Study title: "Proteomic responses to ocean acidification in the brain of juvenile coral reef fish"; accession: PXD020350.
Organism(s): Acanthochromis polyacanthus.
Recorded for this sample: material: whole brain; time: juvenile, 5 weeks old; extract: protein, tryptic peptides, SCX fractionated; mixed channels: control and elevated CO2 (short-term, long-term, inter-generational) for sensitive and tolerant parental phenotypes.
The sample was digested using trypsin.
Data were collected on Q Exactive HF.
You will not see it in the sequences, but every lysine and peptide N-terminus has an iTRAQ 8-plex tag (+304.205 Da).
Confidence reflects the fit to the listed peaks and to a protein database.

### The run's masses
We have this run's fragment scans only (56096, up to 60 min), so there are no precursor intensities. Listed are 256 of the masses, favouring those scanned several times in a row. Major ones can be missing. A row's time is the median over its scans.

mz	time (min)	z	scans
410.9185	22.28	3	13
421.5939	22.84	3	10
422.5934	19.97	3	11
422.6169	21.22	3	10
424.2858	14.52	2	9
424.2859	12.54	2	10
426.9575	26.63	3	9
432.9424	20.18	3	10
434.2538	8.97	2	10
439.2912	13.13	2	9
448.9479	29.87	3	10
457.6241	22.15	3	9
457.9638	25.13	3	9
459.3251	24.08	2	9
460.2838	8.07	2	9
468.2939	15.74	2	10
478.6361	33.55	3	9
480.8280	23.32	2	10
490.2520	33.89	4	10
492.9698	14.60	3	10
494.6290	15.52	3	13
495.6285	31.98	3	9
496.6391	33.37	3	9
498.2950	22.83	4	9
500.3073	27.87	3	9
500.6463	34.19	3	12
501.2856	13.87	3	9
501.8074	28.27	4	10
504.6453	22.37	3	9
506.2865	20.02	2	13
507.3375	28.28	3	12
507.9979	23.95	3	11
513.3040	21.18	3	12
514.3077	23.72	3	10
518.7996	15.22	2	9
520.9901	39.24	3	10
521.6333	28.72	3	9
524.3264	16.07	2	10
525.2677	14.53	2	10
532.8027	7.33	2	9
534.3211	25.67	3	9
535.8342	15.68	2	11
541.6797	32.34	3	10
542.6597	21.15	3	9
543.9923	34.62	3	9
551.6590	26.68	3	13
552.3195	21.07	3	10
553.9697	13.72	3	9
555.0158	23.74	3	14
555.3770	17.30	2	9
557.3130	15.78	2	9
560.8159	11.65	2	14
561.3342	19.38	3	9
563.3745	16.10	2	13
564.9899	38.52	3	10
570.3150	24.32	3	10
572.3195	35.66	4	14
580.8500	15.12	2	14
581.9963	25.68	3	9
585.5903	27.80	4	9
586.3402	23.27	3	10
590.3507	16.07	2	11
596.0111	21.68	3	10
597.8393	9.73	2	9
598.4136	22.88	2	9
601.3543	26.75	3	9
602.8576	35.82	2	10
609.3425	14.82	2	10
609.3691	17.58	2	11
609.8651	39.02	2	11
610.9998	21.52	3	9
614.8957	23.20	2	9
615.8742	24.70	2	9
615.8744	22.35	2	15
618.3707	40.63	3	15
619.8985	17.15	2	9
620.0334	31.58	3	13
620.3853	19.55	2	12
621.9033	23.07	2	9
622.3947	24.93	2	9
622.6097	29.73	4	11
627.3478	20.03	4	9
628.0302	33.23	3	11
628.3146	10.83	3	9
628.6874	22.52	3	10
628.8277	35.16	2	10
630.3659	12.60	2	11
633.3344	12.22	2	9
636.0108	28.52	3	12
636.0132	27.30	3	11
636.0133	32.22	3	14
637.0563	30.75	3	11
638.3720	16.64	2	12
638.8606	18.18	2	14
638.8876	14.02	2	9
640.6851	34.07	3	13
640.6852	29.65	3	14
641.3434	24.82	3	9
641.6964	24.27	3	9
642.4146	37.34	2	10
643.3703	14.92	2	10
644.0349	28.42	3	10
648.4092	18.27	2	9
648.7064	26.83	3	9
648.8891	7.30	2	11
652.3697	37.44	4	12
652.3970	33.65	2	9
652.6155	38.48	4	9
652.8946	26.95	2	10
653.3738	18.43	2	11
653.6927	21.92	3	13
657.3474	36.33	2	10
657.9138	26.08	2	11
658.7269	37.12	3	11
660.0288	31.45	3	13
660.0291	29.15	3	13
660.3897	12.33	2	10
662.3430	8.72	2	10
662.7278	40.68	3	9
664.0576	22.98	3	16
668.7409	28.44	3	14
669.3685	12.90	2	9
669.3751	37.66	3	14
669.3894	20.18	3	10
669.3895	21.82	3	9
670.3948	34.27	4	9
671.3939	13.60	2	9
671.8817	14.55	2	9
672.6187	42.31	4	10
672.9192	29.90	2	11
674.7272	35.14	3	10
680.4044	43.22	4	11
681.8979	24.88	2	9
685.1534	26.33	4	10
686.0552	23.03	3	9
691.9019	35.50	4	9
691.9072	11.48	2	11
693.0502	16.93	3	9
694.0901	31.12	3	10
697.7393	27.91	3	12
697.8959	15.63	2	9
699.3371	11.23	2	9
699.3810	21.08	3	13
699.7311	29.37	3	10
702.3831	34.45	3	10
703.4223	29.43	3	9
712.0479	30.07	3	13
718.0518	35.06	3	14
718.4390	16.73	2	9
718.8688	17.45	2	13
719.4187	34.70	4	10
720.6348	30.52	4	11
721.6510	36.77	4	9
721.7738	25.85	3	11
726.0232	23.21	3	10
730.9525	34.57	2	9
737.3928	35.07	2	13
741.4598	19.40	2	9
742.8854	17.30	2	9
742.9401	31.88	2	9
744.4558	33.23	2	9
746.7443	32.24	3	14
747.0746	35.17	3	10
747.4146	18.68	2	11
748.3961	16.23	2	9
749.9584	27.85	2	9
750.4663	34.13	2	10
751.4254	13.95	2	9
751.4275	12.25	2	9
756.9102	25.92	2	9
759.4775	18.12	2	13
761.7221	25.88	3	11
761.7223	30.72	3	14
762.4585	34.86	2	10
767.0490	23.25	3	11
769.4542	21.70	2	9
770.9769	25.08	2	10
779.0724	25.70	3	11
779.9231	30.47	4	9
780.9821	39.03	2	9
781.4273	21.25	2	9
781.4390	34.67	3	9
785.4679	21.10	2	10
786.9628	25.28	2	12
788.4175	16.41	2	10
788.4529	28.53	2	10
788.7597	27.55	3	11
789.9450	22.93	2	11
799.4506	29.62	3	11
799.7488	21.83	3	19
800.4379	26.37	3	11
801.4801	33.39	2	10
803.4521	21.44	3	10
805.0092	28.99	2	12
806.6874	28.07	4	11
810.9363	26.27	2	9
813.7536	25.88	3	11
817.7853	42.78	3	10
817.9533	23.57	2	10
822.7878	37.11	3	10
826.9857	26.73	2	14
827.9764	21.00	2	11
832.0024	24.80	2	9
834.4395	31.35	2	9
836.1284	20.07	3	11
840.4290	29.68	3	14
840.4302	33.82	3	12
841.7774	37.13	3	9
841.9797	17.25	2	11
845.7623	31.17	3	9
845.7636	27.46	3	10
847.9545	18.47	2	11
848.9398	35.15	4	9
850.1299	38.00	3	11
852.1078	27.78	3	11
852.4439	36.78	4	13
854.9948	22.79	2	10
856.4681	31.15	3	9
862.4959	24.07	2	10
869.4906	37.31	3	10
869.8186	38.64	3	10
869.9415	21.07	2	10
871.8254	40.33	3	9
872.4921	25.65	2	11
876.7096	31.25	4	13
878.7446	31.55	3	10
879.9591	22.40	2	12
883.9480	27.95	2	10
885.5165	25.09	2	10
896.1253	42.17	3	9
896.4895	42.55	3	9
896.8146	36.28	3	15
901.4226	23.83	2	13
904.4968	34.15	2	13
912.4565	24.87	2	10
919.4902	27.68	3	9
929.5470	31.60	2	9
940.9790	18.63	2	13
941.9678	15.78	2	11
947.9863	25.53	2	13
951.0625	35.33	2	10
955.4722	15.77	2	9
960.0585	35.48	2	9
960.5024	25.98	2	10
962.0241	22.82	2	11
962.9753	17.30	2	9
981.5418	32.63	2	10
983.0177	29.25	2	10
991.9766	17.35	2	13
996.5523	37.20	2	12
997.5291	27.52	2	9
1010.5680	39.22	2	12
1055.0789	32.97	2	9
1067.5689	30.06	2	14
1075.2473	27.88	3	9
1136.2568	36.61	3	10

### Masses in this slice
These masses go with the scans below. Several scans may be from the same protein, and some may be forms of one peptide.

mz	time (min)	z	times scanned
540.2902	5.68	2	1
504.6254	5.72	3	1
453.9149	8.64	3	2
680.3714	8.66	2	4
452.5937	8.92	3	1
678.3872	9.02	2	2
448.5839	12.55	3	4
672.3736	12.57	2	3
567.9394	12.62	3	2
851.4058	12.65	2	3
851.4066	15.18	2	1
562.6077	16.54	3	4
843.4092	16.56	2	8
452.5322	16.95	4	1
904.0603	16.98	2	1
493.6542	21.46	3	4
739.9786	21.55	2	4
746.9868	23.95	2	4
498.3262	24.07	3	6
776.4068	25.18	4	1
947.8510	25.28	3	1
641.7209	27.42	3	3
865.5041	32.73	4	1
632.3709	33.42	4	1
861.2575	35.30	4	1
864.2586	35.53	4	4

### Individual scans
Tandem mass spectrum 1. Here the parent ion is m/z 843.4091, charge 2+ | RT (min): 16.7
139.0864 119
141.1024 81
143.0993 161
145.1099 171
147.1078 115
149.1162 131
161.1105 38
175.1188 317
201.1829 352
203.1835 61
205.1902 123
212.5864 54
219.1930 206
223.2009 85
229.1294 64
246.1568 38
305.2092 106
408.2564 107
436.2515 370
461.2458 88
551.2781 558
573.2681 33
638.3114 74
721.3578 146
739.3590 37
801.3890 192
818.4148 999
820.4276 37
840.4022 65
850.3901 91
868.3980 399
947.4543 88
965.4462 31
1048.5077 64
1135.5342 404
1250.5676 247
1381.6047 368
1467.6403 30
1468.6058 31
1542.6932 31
Proposed peptide: MDSTEPPYSQAR (0.99)
From: Elongation factor 1-alpha-like (A0A3Q1G054)
Peak identities: y1 = 175.1188; y2-NH3 = 229.1294; y2 = 246.1568; a1 = 408.2564; b1 = 436.2515; y4 = 461.2458; b2 = 551.2781; internal PPYSQ = 573.2681; b3 = 638.3114; y6 = 721.3578; b4 = 739.3590; y7-NH3 = 801.3890; y7 = 818.4148; a5 = 840.4022; b5-H2O = 850.3901; b5 = 868.3980; y8 = 947.4543; b6 = 965.4462; y9 = 1048.5077; y10 = 1135.5342; y11 = 1250.5676

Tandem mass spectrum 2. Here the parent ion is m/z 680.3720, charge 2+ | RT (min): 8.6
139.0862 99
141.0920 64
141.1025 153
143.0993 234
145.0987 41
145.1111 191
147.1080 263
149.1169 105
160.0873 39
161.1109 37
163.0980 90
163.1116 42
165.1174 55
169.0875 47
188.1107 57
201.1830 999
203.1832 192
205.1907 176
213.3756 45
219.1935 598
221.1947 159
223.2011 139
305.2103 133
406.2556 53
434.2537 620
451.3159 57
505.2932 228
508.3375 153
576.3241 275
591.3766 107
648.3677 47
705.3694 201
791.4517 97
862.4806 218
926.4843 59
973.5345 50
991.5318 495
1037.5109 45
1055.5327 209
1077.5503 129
Proposed peptide: EAAEM[+15.9949]GK (0.99)
From: Elongation factor 1-alpha-like (A0A3Q1G054)
Peak identities: cleaved tag = 305.2103; a1 = 406.2556; b1 = 434.2537; y1 = 451.3159; b2 = 505.2932; y2 = 508.3375; b3 = 576.3241; y3-CH4SO = 591.3766; prec-CH4SO^2 = 648.3677; b4 = 705.3694; y5-CH4SO = 791.4517; y6 = 926.4843

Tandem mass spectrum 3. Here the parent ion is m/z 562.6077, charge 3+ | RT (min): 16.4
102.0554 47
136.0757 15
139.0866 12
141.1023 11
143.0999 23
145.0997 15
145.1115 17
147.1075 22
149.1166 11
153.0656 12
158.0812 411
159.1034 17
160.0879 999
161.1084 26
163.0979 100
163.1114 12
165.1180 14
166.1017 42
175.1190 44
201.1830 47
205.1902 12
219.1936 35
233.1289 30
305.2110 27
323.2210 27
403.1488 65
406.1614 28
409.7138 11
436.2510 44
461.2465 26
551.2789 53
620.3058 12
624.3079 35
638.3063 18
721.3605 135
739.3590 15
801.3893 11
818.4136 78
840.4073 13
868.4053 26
The same neutral mass as scan 1, at another charge and at about the same time. Shared peaks include scan 1's b2, b3, b4, b5, y1, y4, y6 and y7.
Proposed peptide: MDSTEPPYSQAR (0.99)
From: Elongation factor 1-alpha-like (A0A3Q1G054)
Peak identities: imm. E = 102.0554; imm. Y = 136.0757; y1 = 175.1190; cleaved tag = 305.2110; y7^2 = 409.7138; b1 = 436.2510; y4 = 461.2465; b2 = 551.2789; b3-H2O = 620.3058; y5 = 624.3079; b3 = 638.3063; y6 = 721.3605; b4 = 739.3590; y7-NH3 = 801.3893; y7 = 818.4136; a5 = 840.4073; b5 = 868.4053

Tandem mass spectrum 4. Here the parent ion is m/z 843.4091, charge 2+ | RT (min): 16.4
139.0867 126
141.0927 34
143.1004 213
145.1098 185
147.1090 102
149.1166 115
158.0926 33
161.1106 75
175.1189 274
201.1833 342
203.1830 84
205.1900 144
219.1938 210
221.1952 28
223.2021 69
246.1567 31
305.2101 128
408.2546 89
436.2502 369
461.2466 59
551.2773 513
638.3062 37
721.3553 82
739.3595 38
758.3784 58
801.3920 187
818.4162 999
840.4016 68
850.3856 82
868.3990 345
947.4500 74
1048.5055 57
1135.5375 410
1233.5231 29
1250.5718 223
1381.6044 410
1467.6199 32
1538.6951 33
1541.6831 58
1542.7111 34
The same precursor as scan 1 and at about the same time. The peaks in common include scan 1's y2, y4, y6, y7, y8, y9, y10 and y11.
Proposed peptide: MDSTEPPYSQAR (0.99)
From: Elongation factor 1-alpha-like (A0A3Q1G054)
Peak identities: y1-NH3 = 158.0926; y1 = 175.1189; y2 = 246.1567; cleaved tag = 305.2101; a1 = 408.2546; b1 = 436.2502; y4 = 461.2466; b2 = 551.2773; b3 = 638.3062; y6 = 721.3553; b4 = 739.3595; y7-NH3 = 801.3920; y7 = 818.4162; a5 = 840.4016; b5-H2O = 850.3856; b5 = 868.3990; y8 = 947.4500; y9 = 1048.5055; y10 = 1135.5375; y11-NH3 = 1233.5231; y11 = 1250.5718

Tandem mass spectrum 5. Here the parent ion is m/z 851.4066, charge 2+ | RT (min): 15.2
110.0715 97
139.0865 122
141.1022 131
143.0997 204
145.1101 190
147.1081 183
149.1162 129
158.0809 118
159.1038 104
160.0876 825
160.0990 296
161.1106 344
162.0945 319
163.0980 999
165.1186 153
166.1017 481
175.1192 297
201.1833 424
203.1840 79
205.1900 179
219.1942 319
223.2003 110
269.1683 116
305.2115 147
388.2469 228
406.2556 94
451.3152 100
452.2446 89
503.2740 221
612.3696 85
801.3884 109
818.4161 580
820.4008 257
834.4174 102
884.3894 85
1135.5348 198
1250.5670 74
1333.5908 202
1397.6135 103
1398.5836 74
Relative to scan 1, this peptide measures about 16.00 Da heavier. Shared peaks include scan 1's y1, y7, y10 and y11. Moved by the same mass: scan 1's b1 to 452.2446, b5 to 884.3894.
Proposed peptide: M[+15.9949]DSTEPPYSQAR (0.90)
From: Elongation factor 1-alpha-like (A0A3Q1G054)
Peak identities: y1 = 175.1192; cleaved tag = 305.2115; b1 = 452.2446; b2-CH4SO = 503.2740; y7-NH3 = 801.3884; y7 = 818.4161; b5-CH4SO = 820.4008; b5 = 884.3894; y10 = 1135.5348; y11 = 1250.5670

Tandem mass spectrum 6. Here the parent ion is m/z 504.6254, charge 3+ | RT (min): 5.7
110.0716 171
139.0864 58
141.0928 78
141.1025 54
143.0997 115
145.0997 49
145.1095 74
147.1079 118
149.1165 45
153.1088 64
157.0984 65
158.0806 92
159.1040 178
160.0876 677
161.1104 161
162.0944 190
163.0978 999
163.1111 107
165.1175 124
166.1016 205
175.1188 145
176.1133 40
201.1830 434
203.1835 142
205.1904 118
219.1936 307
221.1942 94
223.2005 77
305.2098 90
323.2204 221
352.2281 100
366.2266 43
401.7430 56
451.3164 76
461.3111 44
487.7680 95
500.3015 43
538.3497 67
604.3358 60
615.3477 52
Proposed peptide: RGNVAGDSK (0.90)
From: a variant or close relative of Elongation factor 1-alpha-like (A0A3Q1G054)
Peak identities: cleaved tag = 305.2098; b4^2 = 366.2266; b5^2 = 401.7430; y1 = 451.3164; b1 = 461.3111; b7^2 = 487.7680; y2 = 538.3497; b3-NH3 = 615.3477

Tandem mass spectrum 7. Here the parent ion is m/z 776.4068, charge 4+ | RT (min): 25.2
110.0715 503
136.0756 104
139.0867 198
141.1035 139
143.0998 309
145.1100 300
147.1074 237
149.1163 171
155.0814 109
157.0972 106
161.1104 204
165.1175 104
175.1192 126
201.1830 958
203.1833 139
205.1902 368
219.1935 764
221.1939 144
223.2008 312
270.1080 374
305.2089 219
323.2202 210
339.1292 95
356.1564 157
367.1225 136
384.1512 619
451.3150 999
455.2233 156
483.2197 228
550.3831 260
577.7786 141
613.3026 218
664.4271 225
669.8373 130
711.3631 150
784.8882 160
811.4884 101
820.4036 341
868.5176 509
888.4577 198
Proposed peptide: SVEMHHEALTEALPGDNVGFNVK (0.99)
From: a variant or close relative of Elongation factor 1-alpha-like (A0A3Q1G054)
Peak identities: imm. H = 110.0715; internal PGD = 270.1080; cleaved tag = 305.2089; internal PGDN = 384.1512; y1 = 451.3150; internal PGDNV = 483.2197; y2 = 550.3831; b7^2 = 577.7786; b8^2 = 613.3026; y3 = 664.4271; b9^2 = 669.8373; b10-H2O^2 = 711.3631; b11^2 = 784.8882; y4 = 811.4884; b12^2 = 820.4036; y5 = 868.5176; b5 = 888.4577

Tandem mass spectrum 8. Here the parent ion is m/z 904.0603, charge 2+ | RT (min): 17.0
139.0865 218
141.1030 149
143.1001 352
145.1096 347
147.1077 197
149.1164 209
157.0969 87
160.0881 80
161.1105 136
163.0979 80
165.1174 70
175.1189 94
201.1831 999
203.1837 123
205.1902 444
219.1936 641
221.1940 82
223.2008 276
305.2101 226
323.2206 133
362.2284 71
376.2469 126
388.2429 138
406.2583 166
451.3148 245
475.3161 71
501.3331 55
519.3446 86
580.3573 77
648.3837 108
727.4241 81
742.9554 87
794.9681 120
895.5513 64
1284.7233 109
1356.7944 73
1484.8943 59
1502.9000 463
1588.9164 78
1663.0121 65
Proposed peptide: TIEKFEK (0.90)
From: Elongation factor 1-alpha-like (A0A3Q1G054)
Peak identities: cleaved tag = 305.2101; b1 = 406.2583; y1 = 451.3148; b2-H2O = 501.3331; b2 = 519.3446; y2 = 580.3573; b3 = 648.3837; y3 = 727.4241; prec-NH3^2 = 895.5513; b6 = 1356.7944

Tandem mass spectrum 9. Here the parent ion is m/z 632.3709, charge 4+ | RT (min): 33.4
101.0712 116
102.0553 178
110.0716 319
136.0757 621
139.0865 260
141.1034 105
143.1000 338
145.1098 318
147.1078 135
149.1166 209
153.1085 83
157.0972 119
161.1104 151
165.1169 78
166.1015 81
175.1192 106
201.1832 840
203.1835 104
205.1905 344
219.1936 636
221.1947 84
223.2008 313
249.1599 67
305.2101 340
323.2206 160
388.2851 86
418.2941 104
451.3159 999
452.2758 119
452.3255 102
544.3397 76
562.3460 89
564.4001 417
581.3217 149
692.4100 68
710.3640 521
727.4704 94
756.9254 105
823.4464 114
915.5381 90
Proposed peptide: FEEIQKEVSTYIK (0.99)
From: Elongation factor 1-alpha-like (A0A3Q1G054)
Peak identities: imm. Q = 101.0712; imm. E = 102.0553; imm. Y = 136.0757; cleaved tag = 305.2101; y1 = 451.3159; b1 = 452.2758; y2 = 564.4001; b2 = 581.3217; b6^2 = 692.4100; b3 = 710.3640; b7^2 = 756.9254; b4 = 823.4464; y5 = 915.5381

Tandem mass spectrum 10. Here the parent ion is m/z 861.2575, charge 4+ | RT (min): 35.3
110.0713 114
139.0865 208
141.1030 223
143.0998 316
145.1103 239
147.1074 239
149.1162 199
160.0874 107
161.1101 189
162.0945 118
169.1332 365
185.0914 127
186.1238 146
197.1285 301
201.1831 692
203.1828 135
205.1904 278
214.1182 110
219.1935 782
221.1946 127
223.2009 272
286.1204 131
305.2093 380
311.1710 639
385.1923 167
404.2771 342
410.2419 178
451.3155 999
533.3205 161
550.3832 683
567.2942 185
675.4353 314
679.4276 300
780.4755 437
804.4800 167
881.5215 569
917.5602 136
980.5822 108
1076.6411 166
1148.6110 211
Proposed peptide: VETGILKPGMVVTFAPVNVTTEVK (0.99)
From: a variant or close relative of Elongation factor 1-alpha-like (A0A3Q1G054)
Peak identities: internal PGM = 286.1204; cleaved tag = 305.2093; internal PVN = 311.1710; internal PGMV = 385.1923; b1 = 404.2771; internal PVNV = 410.2419; y1 = 451.3155; b2 = 533.3205; y2 = 550.3832; b7^2 = 675.4353; y3 = 679.4276; y4 = 780.4755; b5 = 804.4800; y5 = 881.5215; b6 = 917.5602; y6 = 980.5822; b15^2 = 1076.6411

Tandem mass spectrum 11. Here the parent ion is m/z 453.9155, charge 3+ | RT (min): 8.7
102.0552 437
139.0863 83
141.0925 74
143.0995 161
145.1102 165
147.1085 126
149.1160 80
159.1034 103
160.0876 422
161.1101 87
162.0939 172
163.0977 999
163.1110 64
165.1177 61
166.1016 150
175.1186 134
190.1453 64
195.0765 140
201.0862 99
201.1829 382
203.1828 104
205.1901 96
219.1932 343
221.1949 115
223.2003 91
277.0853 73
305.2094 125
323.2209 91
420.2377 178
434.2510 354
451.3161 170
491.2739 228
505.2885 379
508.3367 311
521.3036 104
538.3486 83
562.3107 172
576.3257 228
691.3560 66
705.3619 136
Same neutral mass as scan 2, in a different charge state and at about the same time. Shared peaks include that scan's b1, b2, b3, b4, y1 and y2.
Proposed peptide: EAAEM[+15.9949]GK (0.99)
From: Elongation factor 1-alpha-like (A0A3Q1G054)
Peak identities: imm. E = 102.0552; cleaved tag = 305.2094; b1 = 434.2510; y1 = 451.3161; b2 = 505.2885; y2 = 508.3367; b3 = 576.3257; b4 = 705.3619

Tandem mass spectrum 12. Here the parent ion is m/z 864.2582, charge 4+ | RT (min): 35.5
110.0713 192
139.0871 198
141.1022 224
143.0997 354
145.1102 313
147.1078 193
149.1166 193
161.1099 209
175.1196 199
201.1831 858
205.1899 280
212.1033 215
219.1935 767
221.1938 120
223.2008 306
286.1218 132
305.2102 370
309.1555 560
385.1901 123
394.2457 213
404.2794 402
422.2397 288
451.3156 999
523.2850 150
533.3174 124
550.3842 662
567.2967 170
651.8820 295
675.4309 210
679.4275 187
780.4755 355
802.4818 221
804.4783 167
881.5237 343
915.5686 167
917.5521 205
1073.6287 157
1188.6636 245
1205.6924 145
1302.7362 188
Proposed peptide: VETGILKPGMVVTFAPPNLTTEVK (0.99)
From: a variant or close relative of Elongation factor 1-alpha-like (A0A3Q1G054)
Peak identities: internal PGM = 286.1218; cleaved tag = 305.2102; internal PPN = 309.1555; internal PGMV = 385.1901; b1 = 404.2794; internal PPNL = 422.2397; y1 = 451.3156; internal PPNLT = 523.2850; b2 = 533.3174; y2 = 550.3842; y9^2 = 651.8820; b7^2 = 675.4309; y3 = 679.4275; y4 = 780.4755; b5 = 804.4783; y5 = 881.5237; b6 = 917.5521; y8-NH3 = 1188.6636; y8 = 1205.6924; y9 = 1302.7362

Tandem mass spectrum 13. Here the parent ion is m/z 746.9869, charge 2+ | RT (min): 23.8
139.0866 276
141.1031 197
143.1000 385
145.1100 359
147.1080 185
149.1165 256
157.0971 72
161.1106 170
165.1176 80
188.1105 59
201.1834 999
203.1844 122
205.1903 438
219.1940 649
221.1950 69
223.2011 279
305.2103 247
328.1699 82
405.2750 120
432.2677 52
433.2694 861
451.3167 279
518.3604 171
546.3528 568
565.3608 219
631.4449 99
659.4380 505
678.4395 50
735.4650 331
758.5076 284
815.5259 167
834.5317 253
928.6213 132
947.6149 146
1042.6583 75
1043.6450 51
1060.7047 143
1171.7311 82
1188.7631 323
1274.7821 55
Proposed peptide: QLIVGINK (0.99)
From: a variant or close relative of Elongation factor 1-alpha-like (A0A3Q1G054)
Peak identities: internal VG = 157.0971; cleaved tag = 305.2103; a1 = 405.2750; b1 = 433.2694; y1 = 451.3167; a2 = 518.3604; b2 = 546.3528; y2 = 565.3608; a3 = 631.4449; b3 = 659.4380; y3 = 678.4395; y4 = 735.4650; b4 = 758.5076; b5 = 815.5259; y5 = 834.5317; b6 = 928.6213; y6 = 947.6149; b7 = 1042.6583; y7 = 1060.7047

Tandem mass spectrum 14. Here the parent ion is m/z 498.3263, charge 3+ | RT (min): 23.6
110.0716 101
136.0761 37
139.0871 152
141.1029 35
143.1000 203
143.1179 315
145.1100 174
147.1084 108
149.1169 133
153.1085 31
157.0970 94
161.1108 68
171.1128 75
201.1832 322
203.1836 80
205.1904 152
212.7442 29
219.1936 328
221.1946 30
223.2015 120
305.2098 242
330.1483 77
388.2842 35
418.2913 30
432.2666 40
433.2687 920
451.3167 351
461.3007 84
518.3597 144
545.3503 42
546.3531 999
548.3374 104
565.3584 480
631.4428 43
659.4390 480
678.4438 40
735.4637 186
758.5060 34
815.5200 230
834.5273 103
Same neutral mass as scan 13, in a different charge state and at about the same time. Shared peaks include that scan's b3, b4, b5, y1, y2, y3, y4 and y5.
Proposed peptide: QLIVGINK (0.99)
From: a variant or close relative of Elongation factor 1-alpha-like (A0A3Q1G054)
Peak identities: internal GI-CO = 143.1179; internal VG = 157.0970; internal GI = 171.1128; cleaved tag = 305.2098; b1 = 433.2687; y1 = 451.3167; a2 = 518.3597; b2 = 546.3531; y2-NH3 = 548.3374; y2 = 565.3584; a3 = 631.4428; b3 = 659.4390; y3 = 678.4438; y4 = 735.4637; b4 = 758.5060; b5 = 815.5200; y5 = 834.5273

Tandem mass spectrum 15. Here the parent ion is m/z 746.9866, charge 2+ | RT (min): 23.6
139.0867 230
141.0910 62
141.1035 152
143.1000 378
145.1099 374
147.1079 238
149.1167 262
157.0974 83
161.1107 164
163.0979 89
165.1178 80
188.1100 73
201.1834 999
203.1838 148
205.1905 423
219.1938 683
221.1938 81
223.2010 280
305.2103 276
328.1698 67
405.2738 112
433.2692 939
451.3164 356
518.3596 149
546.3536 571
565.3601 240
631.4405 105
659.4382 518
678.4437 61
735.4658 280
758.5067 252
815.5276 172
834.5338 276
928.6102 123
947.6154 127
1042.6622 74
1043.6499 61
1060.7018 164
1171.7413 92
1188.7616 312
Same precursor as scan 13 and at about the same time. The peaks in common include that scan's b7, y1, y2, y3, y4, y5, y6 and y7.
Proposed peptide: QLIVGINK (0.99)
From: a variant or close relative of Elongation factor 1-alpha-like (A0A3Q1G054)
Peak identities: internal VG = 157.0974; cleaved tag = 305.2103; a1 = 405.2738; b1 = 433.2692; y1 = 451.3164; a2 = 518.3596; b2 = 546.3536; y2 = 565.3601; a3 = 631.4405; b3 = 659.4382; y3 = 678.4437; y4 = 735.4658; b4 = 758.5067; b5 = 815.5276; y5 = 834.5338; b6 = 928.6102; y6 = 947.6154; b7 = 1042.6622; y7 = 1060.7018

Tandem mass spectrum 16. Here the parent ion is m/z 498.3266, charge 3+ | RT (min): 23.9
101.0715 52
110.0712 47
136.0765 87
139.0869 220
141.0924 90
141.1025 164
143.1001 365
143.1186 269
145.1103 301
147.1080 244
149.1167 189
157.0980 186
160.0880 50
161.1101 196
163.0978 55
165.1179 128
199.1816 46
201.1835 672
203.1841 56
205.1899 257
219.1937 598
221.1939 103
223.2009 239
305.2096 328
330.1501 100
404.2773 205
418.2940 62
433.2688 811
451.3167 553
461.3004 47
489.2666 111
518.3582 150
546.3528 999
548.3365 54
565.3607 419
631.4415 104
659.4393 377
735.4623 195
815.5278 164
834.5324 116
Same neutral mass as scan 15, at another charge and at about the same time. The peaks in common include scan 15's b1, b2, b3, b5, y1, y2, y4 and y5.
Proposed peptide: QLIVGINK (0.99)
From: a variant or close relative of Elongation factor 1-alpha-like (A0A3Q1G054)
Peak identities: imm. Q = 101.0715; internal VG = 157.0980; cleaved tag = 305.2096; b1 = 433.2688; y1 = 451.3167; a2 = 518.3582; b2 = 546.3528; y2-NH3 = 548.3365; y2 = 565.3607; a3 = 631.4415; b3 = 659.4393; y4 = 735.4623; b5 = 815.5278; y5 = 834.5324

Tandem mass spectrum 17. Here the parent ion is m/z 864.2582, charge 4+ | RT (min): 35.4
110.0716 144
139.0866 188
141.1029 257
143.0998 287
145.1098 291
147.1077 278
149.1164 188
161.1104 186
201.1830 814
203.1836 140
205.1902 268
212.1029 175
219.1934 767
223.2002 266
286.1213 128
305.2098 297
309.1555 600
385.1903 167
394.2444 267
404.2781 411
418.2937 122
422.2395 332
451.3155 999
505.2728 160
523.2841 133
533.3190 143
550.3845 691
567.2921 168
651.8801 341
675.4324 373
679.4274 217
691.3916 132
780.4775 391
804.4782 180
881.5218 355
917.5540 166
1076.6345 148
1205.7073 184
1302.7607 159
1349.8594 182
Same precursor as scan 12 and at about the same time. Recurring here: scan 12's y1, y2, y3, y4, y5, y8, y9 and y9^2.
Proposed peptide: VETGILKPGMVVTFAPPNLTTEVK (0.99)
From: a variant or close relative of Elongation factor 1-alpha-like (A0A3Q1G054)
Peak identities: internal PN = 212.1029; internal PGM = 286.1213; cleaved tag = 305.2098; internal PPN = 309.1555; internal PGMV = 385.1903; b1 = 404.2781; internal PPNL = 422.2395; y1 = 451.3155; internal PPNLT = 523.2841; b2 = 533.3190; y2 = 550.3845; y9^2 = 651.8801; b7^2 = 675.4324; y3 = 679.4274; b4 = 691.3916; y4 = 780.4775; b5 = 804.4782; y5 = 881.5218; b6 = 917.5540; b15^2 = 1076.6345; y8 = 1205.7073; y9 = 1302.7607; b7 = 1349.8594

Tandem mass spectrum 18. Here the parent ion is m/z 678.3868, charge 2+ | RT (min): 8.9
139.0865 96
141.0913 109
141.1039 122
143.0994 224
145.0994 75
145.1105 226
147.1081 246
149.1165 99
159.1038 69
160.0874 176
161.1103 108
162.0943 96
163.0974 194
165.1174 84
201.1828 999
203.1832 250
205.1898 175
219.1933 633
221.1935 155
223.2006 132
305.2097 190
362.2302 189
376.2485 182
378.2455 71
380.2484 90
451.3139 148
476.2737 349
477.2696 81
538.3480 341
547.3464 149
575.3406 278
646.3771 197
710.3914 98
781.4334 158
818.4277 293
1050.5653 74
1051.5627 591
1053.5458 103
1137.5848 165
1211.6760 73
Proposed peptide: GNVAGDSK (0.99)
From: a variant or close relative of Elongation factor 1-alpha-like (A0A3Q1G054)
Peak identities: cleaved tag = 305.2097; b1 = 362.2302; y1 = 451.3139; b2 = 476.2737; y2 = 538.3480; a3 = 547.3464; b3 = 575.3406; b4 = 646.3771; y4 = 710.3914; y5 = 781.4334; b6 = 818.4277

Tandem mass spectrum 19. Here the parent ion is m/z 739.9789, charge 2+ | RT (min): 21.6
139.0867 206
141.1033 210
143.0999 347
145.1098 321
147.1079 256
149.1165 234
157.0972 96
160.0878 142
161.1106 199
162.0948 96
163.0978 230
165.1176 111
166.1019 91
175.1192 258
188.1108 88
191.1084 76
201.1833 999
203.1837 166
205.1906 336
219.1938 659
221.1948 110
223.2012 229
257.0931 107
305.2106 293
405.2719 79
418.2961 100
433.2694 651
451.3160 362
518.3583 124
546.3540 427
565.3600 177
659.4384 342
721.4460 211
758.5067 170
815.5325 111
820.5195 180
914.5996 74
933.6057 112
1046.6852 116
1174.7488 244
Proposed peptide: QLIVGVNK (0.99)
From: Elongation factor 1-alpha-like (A0A3Q1G054)
Peak identities: cleaved tag = 305.2106; a1 = 405.2719; b1 = 433.2694; y1 = 451.3160; a2 = 518.3583; b2 = 546.3540; y2 = 565.3600; b3 = 659.4384; y4 = 721.4460; b4 = 758.5067; b5 = 815.5325; y5 = 820.5195; b6 = 914.5996; y6 = 933.6057; y7 = 1046.6852

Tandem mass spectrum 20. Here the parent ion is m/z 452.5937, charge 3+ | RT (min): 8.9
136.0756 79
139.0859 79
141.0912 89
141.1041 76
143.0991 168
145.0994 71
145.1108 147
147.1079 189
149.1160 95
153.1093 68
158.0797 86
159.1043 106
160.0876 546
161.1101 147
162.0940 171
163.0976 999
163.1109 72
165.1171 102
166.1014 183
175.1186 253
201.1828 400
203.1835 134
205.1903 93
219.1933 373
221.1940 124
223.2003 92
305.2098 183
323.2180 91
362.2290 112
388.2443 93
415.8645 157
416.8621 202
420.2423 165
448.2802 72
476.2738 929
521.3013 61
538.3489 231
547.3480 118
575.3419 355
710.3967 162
Same neutral mass as scan 18, at another charge and at about the same time. Shared peaks include that scan's b1, b2, b3, y2 and y4.
Proposed peptide: GNVAGDSK (0.99)
From: a variant or close relative of Elongation factor 1-alpha-like (A0A3Q1G054)
Peak identities: cleaved tag = 305.2098; b1 = 362.2290; a2 = 448.2802; b2 = 476.2738; y2 = 538.3489; a3 = 547.3480; b3 = 575.3419; y4 = 710.3967

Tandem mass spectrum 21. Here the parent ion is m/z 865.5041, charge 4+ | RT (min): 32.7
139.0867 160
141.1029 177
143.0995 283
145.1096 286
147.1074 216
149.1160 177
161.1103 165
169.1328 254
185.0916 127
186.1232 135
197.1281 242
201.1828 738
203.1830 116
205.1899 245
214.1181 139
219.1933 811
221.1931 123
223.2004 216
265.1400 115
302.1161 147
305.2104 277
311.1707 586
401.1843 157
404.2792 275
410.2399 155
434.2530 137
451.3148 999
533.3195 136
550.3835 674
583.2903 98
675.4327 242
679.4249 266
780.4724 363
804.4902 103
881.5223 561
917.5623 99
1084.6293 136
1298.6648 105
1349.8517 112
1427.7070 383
Proposed peptide: VETGILKPGM[+15.9949]VVTFAPVN[+0.9840]VTTEVK (0.45); or VETGILKPGM[+15.9949]VVTFAPVNVTTEVK with an M+1 precursor (0.40)
From: a variant or close relative of Elongation factor 1-alpha-like (A0A3Q1G054)
Peak identities for the first candidate: internal PGM[+15.9949] = 302.1161; cleaved tag = 305.2104; internal PGM[+15.9949]V = 401.1843; b1 = 404.2792; y1 = 451.3148; b2 = 533.3195; y2 = 550.3835; b7^2 = 675.4327; y3 = 679.4249; y4 = 780.4724; y5 = 881.5223; b6 = 917.5623; b15^2 = 1084.6293; b7 = 1349.8517

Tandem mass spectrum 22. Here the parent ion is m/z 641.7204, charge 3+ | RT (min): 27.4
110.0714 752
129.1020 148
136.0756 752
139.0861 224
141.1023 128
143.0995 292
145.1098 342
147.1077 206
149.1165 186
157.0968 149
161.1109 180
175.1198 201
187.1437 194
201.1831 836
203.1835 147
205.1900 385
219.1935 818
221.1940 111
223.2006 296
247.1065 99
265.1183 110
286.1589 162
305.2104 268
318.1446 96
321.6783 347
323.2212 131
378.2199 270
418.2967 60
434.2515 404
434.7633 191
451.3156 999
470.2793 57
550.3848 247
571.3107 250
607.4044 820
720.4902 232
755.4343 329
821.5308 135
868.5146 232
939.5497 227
Proposed peptide: EHALLAYTLGVK (0.99)
From: a variant or close relative of Elongation factor 1-alpha-like (A0A3Q1G054)
Peak identities: imm. H = 110.0714; internal GV-CO = 129.1020; imm. Y = 136.0756; internal GV = 157.0968; internal YT-H2O = 247.1065; internal YT = 265.1183; b2^2 = 286.1589; cleaved tag = 305.2104; b3^2 = 321.6783; b4^2 = 378.2199; b1 = 434.2515; b5^2 = 434.7633; y1 = 451.3156; b6^2 = 470.2793; y2 = 550.3848; b2 = 571.3107; y3 = 607.4044; y4 = 720.4902; b4 = 755.4343; y5 = 821.5308; b5 = 868.5146; b6 = 939.5497

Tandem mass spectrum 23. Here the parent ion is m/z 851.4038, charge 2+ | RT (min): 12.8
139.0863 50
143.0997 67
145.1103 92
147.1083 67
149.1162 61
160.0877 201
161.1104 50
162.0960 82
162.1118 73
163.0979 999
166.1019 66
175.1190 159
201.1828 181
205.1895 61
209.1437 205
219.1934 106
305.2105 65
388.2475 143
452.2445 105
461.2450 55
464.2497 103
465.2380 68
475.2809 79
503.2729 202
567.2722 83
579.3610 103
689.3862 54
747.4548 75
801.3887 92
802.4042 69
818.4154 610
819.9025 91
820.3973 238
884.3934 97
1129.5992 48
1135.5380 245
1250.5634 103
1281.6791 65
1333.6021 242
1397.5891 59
The same precursor as scan 5, but 2 min earlier. Shared peaks include that scan's b1, b5, y1, y7, y10 and y11.
Proposed peptide: M[+15.9949]DSTEPPYSQAR (0.90)
From: Elongation factor 1-alpha-like (A0A3Q1G054)
Peak identities: y1 = 175.1190; cleaved tag = 305.2105; b1 = 452.2445; y4 = 461.2450; b2-CH4SO = 503.2729; b2 = 567.2722; y7-NH3 = 801.3887; y7 = 818.4154; b5-CH4SO = 820.3973; b5 = 884.3934; y10 = 1135.5380; y11 = 1250.5634

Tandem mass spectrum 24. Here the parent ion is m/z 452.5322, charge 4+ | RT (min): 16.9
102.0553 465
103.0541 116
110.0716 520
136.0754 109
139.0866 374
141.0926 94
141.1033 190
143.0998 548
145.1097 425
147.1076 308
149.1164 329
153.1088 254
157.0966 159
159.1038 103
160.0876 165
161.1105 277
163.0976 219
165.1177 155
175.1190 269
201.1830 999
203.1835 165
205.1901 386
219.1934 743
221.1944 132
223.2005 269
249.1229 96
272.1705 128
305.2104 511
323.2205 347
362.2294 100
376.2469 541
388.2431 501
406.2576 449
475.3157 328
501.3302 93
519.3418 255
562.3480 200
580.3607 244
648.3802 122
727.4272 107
Same neutral mass as scan 8, in a different charge state and at about the same time. Recurring here: scan 8's b1, b2, b3, y2 and y3.
Proposed peptide: TIEKFEK (0.90)
From: Elongation factor 1-alpha-like (A0A3Q1G054)
Peak identities: imm. E = 102.0553; cleaved tag = 305.2104; b1 = 406.2576; b2-H2O = 501.3302; b2 = 519.3418; y2-H2O = 562.3480; y2 = 580.3607; b3 = 648.3802; y3 = 727.4272

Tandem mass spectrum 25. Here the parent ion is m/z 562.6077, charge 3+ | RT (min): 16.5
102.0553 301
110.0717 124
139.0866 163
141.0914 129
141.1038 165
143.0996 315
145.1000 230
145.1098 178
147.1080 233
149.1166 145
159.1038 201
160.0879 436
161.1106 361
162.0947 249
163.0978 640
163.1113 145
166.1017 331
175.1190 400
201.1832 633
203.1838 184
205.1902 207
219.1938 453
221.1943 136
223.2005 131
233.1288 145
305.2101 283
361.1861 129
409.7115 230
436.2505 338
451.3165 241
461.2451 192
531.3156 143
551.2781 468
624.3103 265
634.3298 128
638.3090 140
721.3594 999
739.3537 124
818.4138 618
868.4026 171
The same precursor as scan 3 and at about the same time. The peaks in common include scan 3's b4, b5, y1, y4, y5, y6, y7 and y7^2.
Proposed peptide: MDSTEPPYSQAR (0.99)
From: Elongation factor 1-alpha-like (A0A3Q1G054)
Peak identities: imm. E = 102.0553; y1 = 175.1190; cleaved tag = 305.2101; y6^2 = 361.1861; y7^2 = 409.7115; b1 = 436.2505; y4 = 461.2451; b2 = 551.2781; y5 = 624.3103; b3 = 638.3090; y6 = 721.3594; b4 = 739.3537; y7 = 818.4138; b5 = 868.4026

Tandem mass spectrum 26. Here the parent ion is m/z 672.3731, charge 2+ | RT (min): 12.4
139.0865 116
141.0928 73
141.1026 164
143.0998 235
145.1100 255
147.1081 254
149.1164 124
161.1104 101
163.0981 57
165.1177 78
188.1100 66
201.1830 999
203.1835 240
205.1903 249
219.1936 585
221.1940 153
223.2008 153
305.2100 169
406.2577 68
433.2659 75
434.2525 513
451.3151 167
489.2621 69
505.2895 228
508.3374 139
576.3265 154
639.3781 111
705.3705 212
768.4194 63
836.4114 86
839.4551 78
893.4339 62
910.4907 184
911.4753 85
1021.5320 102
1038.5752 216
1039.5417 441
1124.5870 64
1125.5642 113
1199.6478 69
Against scan 11, this peptide measures about 15.99 Da lighter. The peaks in common include that scan's b1, b2, b3, b4, y1 and y2.
Proposed peptide: EAAEMGK (0.99)
From: Elongation factor 1-alpha-like (A0A3Q1G054)
Peak identities: cleaved tag = 305.2100; a1 = 406.2577; b1 = 434.2525; y1 = 451.3151; b2 = 505.2895; y2 = 508.3374; b3 = 576.3265; y3 = 639.3781; b4 = 705.3705; y4 = 768.4194; b5 = 836.4114; y5 = 839.4551; b6 = 893.4339; y6 = 910.4907

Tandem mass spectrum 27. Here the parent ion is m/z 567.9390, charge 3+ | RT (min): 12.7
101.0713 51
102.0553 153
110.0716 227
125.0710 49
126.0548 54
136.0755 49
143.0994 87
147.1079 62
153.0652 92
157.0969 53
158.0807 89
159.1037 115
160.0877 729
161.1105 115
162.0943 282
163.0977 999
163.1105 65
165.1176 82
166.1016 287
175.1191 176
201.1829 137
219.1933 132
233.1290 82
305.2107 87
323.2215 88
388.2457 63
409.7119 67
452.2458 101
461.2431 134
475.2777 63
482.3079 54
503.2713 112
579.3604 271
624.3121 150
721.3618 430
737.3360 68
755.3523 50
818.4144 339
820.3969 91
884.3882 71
The same neutral mass as scan 23, at another charge and at about the same time. The peaks in common include that scan's b1, b5, y1, y4 and y7.
Proposed peptide: M[+15.9949]DSTEPPYSQAR (0.99)
From: Elongation factor 1-alpha-like (A0A3Q1G054)
Peak identities: imm. Q = 101.0713; imm. E = 102.0553; imm. Y = 136.0755; y1 = 175.1191; cleaved tag = 305.2107; y7^2 = 409.7119; b1 = 452.2458; y4 = 461.2431; y5 = 624.3121; y6 = 721.3618; b4-H2O = 737.3360; b4 = 755.3523; y7 = 818.4144; b5-CH4SO = 820.3969; b5 = 884.3882

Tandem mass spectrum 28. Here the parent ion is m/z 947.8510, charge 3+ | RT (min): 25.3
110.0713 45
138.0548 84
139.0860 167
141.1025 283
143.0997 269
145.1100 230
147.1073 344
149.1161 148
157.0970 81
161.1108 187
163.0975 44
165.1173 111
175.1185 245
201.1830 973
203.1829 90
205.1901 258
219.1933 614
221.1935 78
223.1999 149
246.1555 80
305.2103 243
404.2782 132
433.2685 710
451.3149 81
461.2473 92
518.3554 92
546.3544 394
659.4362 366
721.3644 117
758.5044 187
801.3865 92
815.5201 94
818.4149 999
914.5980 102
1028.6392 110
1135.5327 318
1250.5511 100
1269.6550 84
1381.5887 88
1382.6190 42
Relative to scan 1, the neutral mass is about 1155.73 Da heavier. The peaks in common include scan 1's y1, y2, y4, y6, y7, y10 and y11.
Proposed peptide: QLIVGVNKMDSTEPPYSQAR (0.99)
From: Elongation factor 1-alpha-like (A0A3Q1G054)
Peak identities: internal VG = 157.0970; y1 = 175.1185; y2 = 246.1555; cleaved tag = 305.2103; b1 = 433.2685; y4 = 461.2473; a2 = 518.3554; b2 = 546.3544; b3 = 659.4362; y6 = 721.3644; b4 = 758.5044; y7-NH3 = 801.3865; b5 = 815.5201; y7 = 818.4149; b6 = 914.5980; b7 = 1028.6392; y10 = 1135.5327; y11 = 1250.5511; y12 = 1381.5887

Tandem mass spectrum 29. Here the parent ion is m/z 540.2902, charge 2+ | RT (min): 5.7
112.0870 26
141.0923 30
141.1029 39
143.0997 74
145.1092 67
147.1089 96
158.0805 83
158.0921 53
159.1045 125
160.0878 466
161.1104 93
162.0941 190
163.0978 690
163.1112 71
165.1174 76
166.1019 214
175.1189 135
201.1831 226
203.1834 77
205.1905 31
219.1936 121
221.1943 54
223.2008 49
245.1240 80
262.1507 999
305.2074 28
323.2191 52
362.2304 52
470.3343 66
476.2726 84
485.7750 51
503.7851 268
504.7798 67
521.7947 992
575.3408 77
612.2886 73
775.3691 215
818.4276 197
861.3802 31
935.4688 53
Proposed peptide: GNVAGDSR (0.98)
From: a variant or close relative of Elongation factor 1-alpha-like (A0A3Q1G054)
Peak identities: imm. R-NH3 = 112.0870; y1-NH3 = 158.0921; y1 = 175.1189; y2-NH3 = 245.1240; y2 = 262.1507; b1 = 362.2304; b2 = 476.2726; b3 = 575.3408; b6 = 818.4276

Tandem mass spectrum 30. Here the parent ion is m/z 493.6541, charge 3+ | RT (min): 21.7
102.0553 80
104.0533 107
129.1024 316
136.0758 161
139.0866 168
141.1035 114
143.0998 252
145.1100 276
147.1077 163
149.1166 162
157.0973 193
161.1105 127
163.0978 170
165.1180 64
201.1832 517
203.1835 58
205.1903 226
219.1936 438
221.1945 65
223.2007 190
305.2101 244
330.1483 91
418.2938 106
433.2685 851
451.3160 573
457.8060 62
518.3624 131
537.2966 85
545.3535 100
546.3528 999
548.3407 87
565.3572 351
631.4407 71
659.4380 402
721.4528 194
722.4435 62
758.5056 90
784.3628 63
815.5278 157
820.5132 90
Same neutral mass as scan 19, at another charge and at about the same time. Recurring here: scan 19's b2, b3, b4, b5, y1, y2, y4 and y5.
Proposed peptide: QLIVGVNK (0.99)
From: Elongation factor 1-alpha-like (A0A3Q1G054)
Peak identities: internal VG-CO = 129.1024; internal VG = 157.0973; cleaved tag = 305.2101; b1 = 433.2685; y1 = 451.3160; a2 = 518.3624; b2 = 546.3528; y2-NH3 = 548.3407; y2 = 565.3572; a3 = 631.4407; b3 = 659.4380; y4 = 721.4528; b4 = 758.5056; b5 = 815.5278; y5 = 820.5132

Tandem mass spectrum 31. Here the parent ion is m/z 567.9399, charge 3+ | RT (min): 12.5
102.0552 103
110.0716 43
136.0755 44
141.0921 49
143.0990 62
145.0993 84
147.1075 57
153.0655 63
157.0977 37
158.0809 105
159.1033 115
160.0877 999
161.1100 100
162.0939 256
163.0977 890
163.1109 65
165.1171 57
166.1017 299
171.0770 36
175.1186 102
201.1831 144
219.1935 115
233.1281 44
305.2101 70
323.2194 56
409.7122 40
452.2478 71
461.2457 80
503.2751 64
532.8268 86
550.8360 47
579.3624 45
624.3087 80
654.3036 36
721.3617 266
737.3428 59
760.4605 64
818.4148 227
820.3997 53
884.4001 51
The same neutral mass as scan 5, in a different charge state, but 3 min earlier. Recurring here: scan 5's b1, b5, y1 and y7.
Proposed peptide: M[+15.9949]DSTEPPYSQAR (0.99)
From: Elongation factor 1-alpha-like (A0A3Q1G054)
Peak identities: imm. E = 102.0552; imm. Y = 136.0755; y1 = 175.1186; cleaved tag = 305.2101; y7^2 = 409.7122; b1 = 452.2478; y4 = 461.2457; b2-CH4SO = 503.2751; y5 = 624.3087; b3 = 654.3036; y6 = 721.3617; b4-H2O = 737.3428; y7 = 818.4148; b5-CH4SO = 820.3997; b5 = 884.4001

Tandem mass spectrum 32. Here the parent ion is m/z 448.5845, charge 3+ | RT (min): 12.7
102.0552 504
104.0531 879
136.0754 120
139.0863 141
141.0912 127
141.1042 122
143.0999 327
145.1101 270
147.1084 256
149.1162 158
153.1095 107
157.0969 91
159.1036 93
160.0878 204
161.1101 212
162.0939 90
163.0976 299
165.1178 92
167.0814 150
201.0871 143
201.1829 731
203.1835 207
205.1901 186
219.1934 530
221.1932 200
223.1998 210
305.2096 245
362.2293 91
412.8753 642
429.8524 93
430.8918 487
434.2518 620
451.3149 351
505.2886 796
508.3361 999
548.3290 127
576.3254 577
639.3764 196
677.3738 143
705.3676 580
The same neutral mass as scan 26, at another charge and at about the same time. The peaks in common include scan 26's b1, b2, b3, b4, y1, y2 and y3.
Proposed peptide: EAAEMGK (0.99)
From: Elongation factor 1-alpha-like (A0A3Q1G054)
Peak identities: imm. E = 102.0552; imm. M = 104.0531; internal AE = 201.0871; cleaved tag = 305.2096; b1 = 434.2518; y1 = 451.3149; b2 = 505.2886; y2 = 508.3361; a3 = 548.3290; b3 = 576.3254; y3 = 639.3764; a4 = 677.3738; b4 = 705.3676

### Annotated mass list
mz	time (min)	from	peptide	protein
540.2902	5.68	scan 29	GNVAGDSR	a variant or close relative of Elongation factor 1-alpha-like (A0A3Q1G054)
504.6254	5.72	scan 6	RGNVAGDSK	a variant or close relative of Elongation factor 1-alpha-like (A0A3Q1G054)
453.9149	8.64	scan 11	EAAEM[+15.9949]GK	Elongation factor 1-alpha-like (A0A3Q1G054)
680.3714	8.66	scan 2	EAAEM[+15.9949]GK	Elongation factor 1-alpha-like (A0A3Q1G054)
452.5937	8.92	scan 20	GNVAGDSK	a variant or close relative of Elongation factor 1-alpha-like (A0A3Q1G054)
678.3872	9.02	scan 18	GNVAGDSK	a variant or close relative of Elongation factor 1-alpha-like (A0A3Q1G054)
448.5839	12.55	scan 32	EAAEMGK	Elongation factor 1-alpha-like (A0A3Q1G054)
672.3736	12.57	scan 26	EAAEMGK	Elongation factor 1-alpha-like (A0A3Q1G054)
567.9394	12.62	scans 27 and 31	M[+15.9949]DSTEPPYSQAR	Elongation factor 1-alpha-like (A0A3Q1G054)
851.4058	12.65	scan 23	M[+15.9949]DSTEPPYSQAR	Elongation factor 1-alpha-like (A0A3Q1G054)
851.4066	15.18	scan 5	M[+15.9949]DSTEPPYSQAR	Elongation factor 1-alpha-like (A0A3Q1G054)
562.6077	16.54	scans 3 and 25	MDSTEPPYSQAR	Elongation factor 1-alpha-like (A0A3Q1G054)
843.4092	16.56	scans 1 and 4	MDSTEPPYSQAR	Elongation factor 1-alpha-like (A0A3Q1G054)
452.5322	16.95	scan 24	TIEKFEK	Elongation factor 1-alpha-like (A0A3Q1G054)
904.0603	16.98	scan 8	TIEKFEK	Elongation factor 1-alpha-like (A0A3Q1G054)
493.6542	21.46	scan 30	QLIVGVNK	Elongation factor 1-alpha-like (A0A3Q1G054)
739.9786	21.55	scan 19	QLIVGVNK	Elongation factor 1-alpha-like (A0A3Q1G054)
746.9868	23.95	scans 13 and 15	QLIVGINK	a variant or close relative of Elongation factor 1-alpha-like (A0A3Q1G054)
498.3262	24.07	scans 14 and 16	QLIVGINK	a variant or close relative of Elongation factor 1-alpha-like (A0A3Q1G054)
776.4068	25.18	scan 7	SVEMHHEALTEALPGDNVGFNVK	a variant or close relative of Elongation factor 1-alpha-like (A0A3Q1G054)
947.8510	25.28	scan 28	QLIVGVNKMDSTEPPYSQAR	Elongation factor 1-alpha-like (A0A3Q1G054)
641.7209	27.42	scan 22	EHALLAYTLGVK	a variant or close relative of Elongation factor 1-alpha-like (A0A3Q1G054)
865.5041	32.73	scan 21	VETGILKPGM[+15.9949]VVTFAPVN[+0.9840]VTTEVK (uncertain)	a variant or close relative of Elongation factor 1-alpha-like (A0A3Q1G054)
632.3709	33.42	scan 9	FEEIQKEVSTYIK	Elongation factor 1-alpha-like (A0A3Q1G054)
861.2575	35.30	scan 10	VETGILKPGMVVTFAPVNVTTEVK	a variant or close relative of Elongation factor 1-alpha-like (A0A3Q1G054)
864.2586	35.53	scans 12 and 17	VETGILKPGMVVTFAPPNLTTEVK	a variant or close relative of Elongation factor 1-alpha-like (A0A3Q1G054)

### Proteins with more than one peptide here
- Scans 1, 2, 3, 4, 5, 6, 7, 8, 9, 10, 11, 12, 13, 14, 15, 16, 17, 18, 19, 20, 21, 22, 23, 24, 25, 26, 27, 28, 29, 30, 31 and 32: 14 peptides of Elongation factor 1-alpha-like (A0A3Q1G054) or of its close relatives.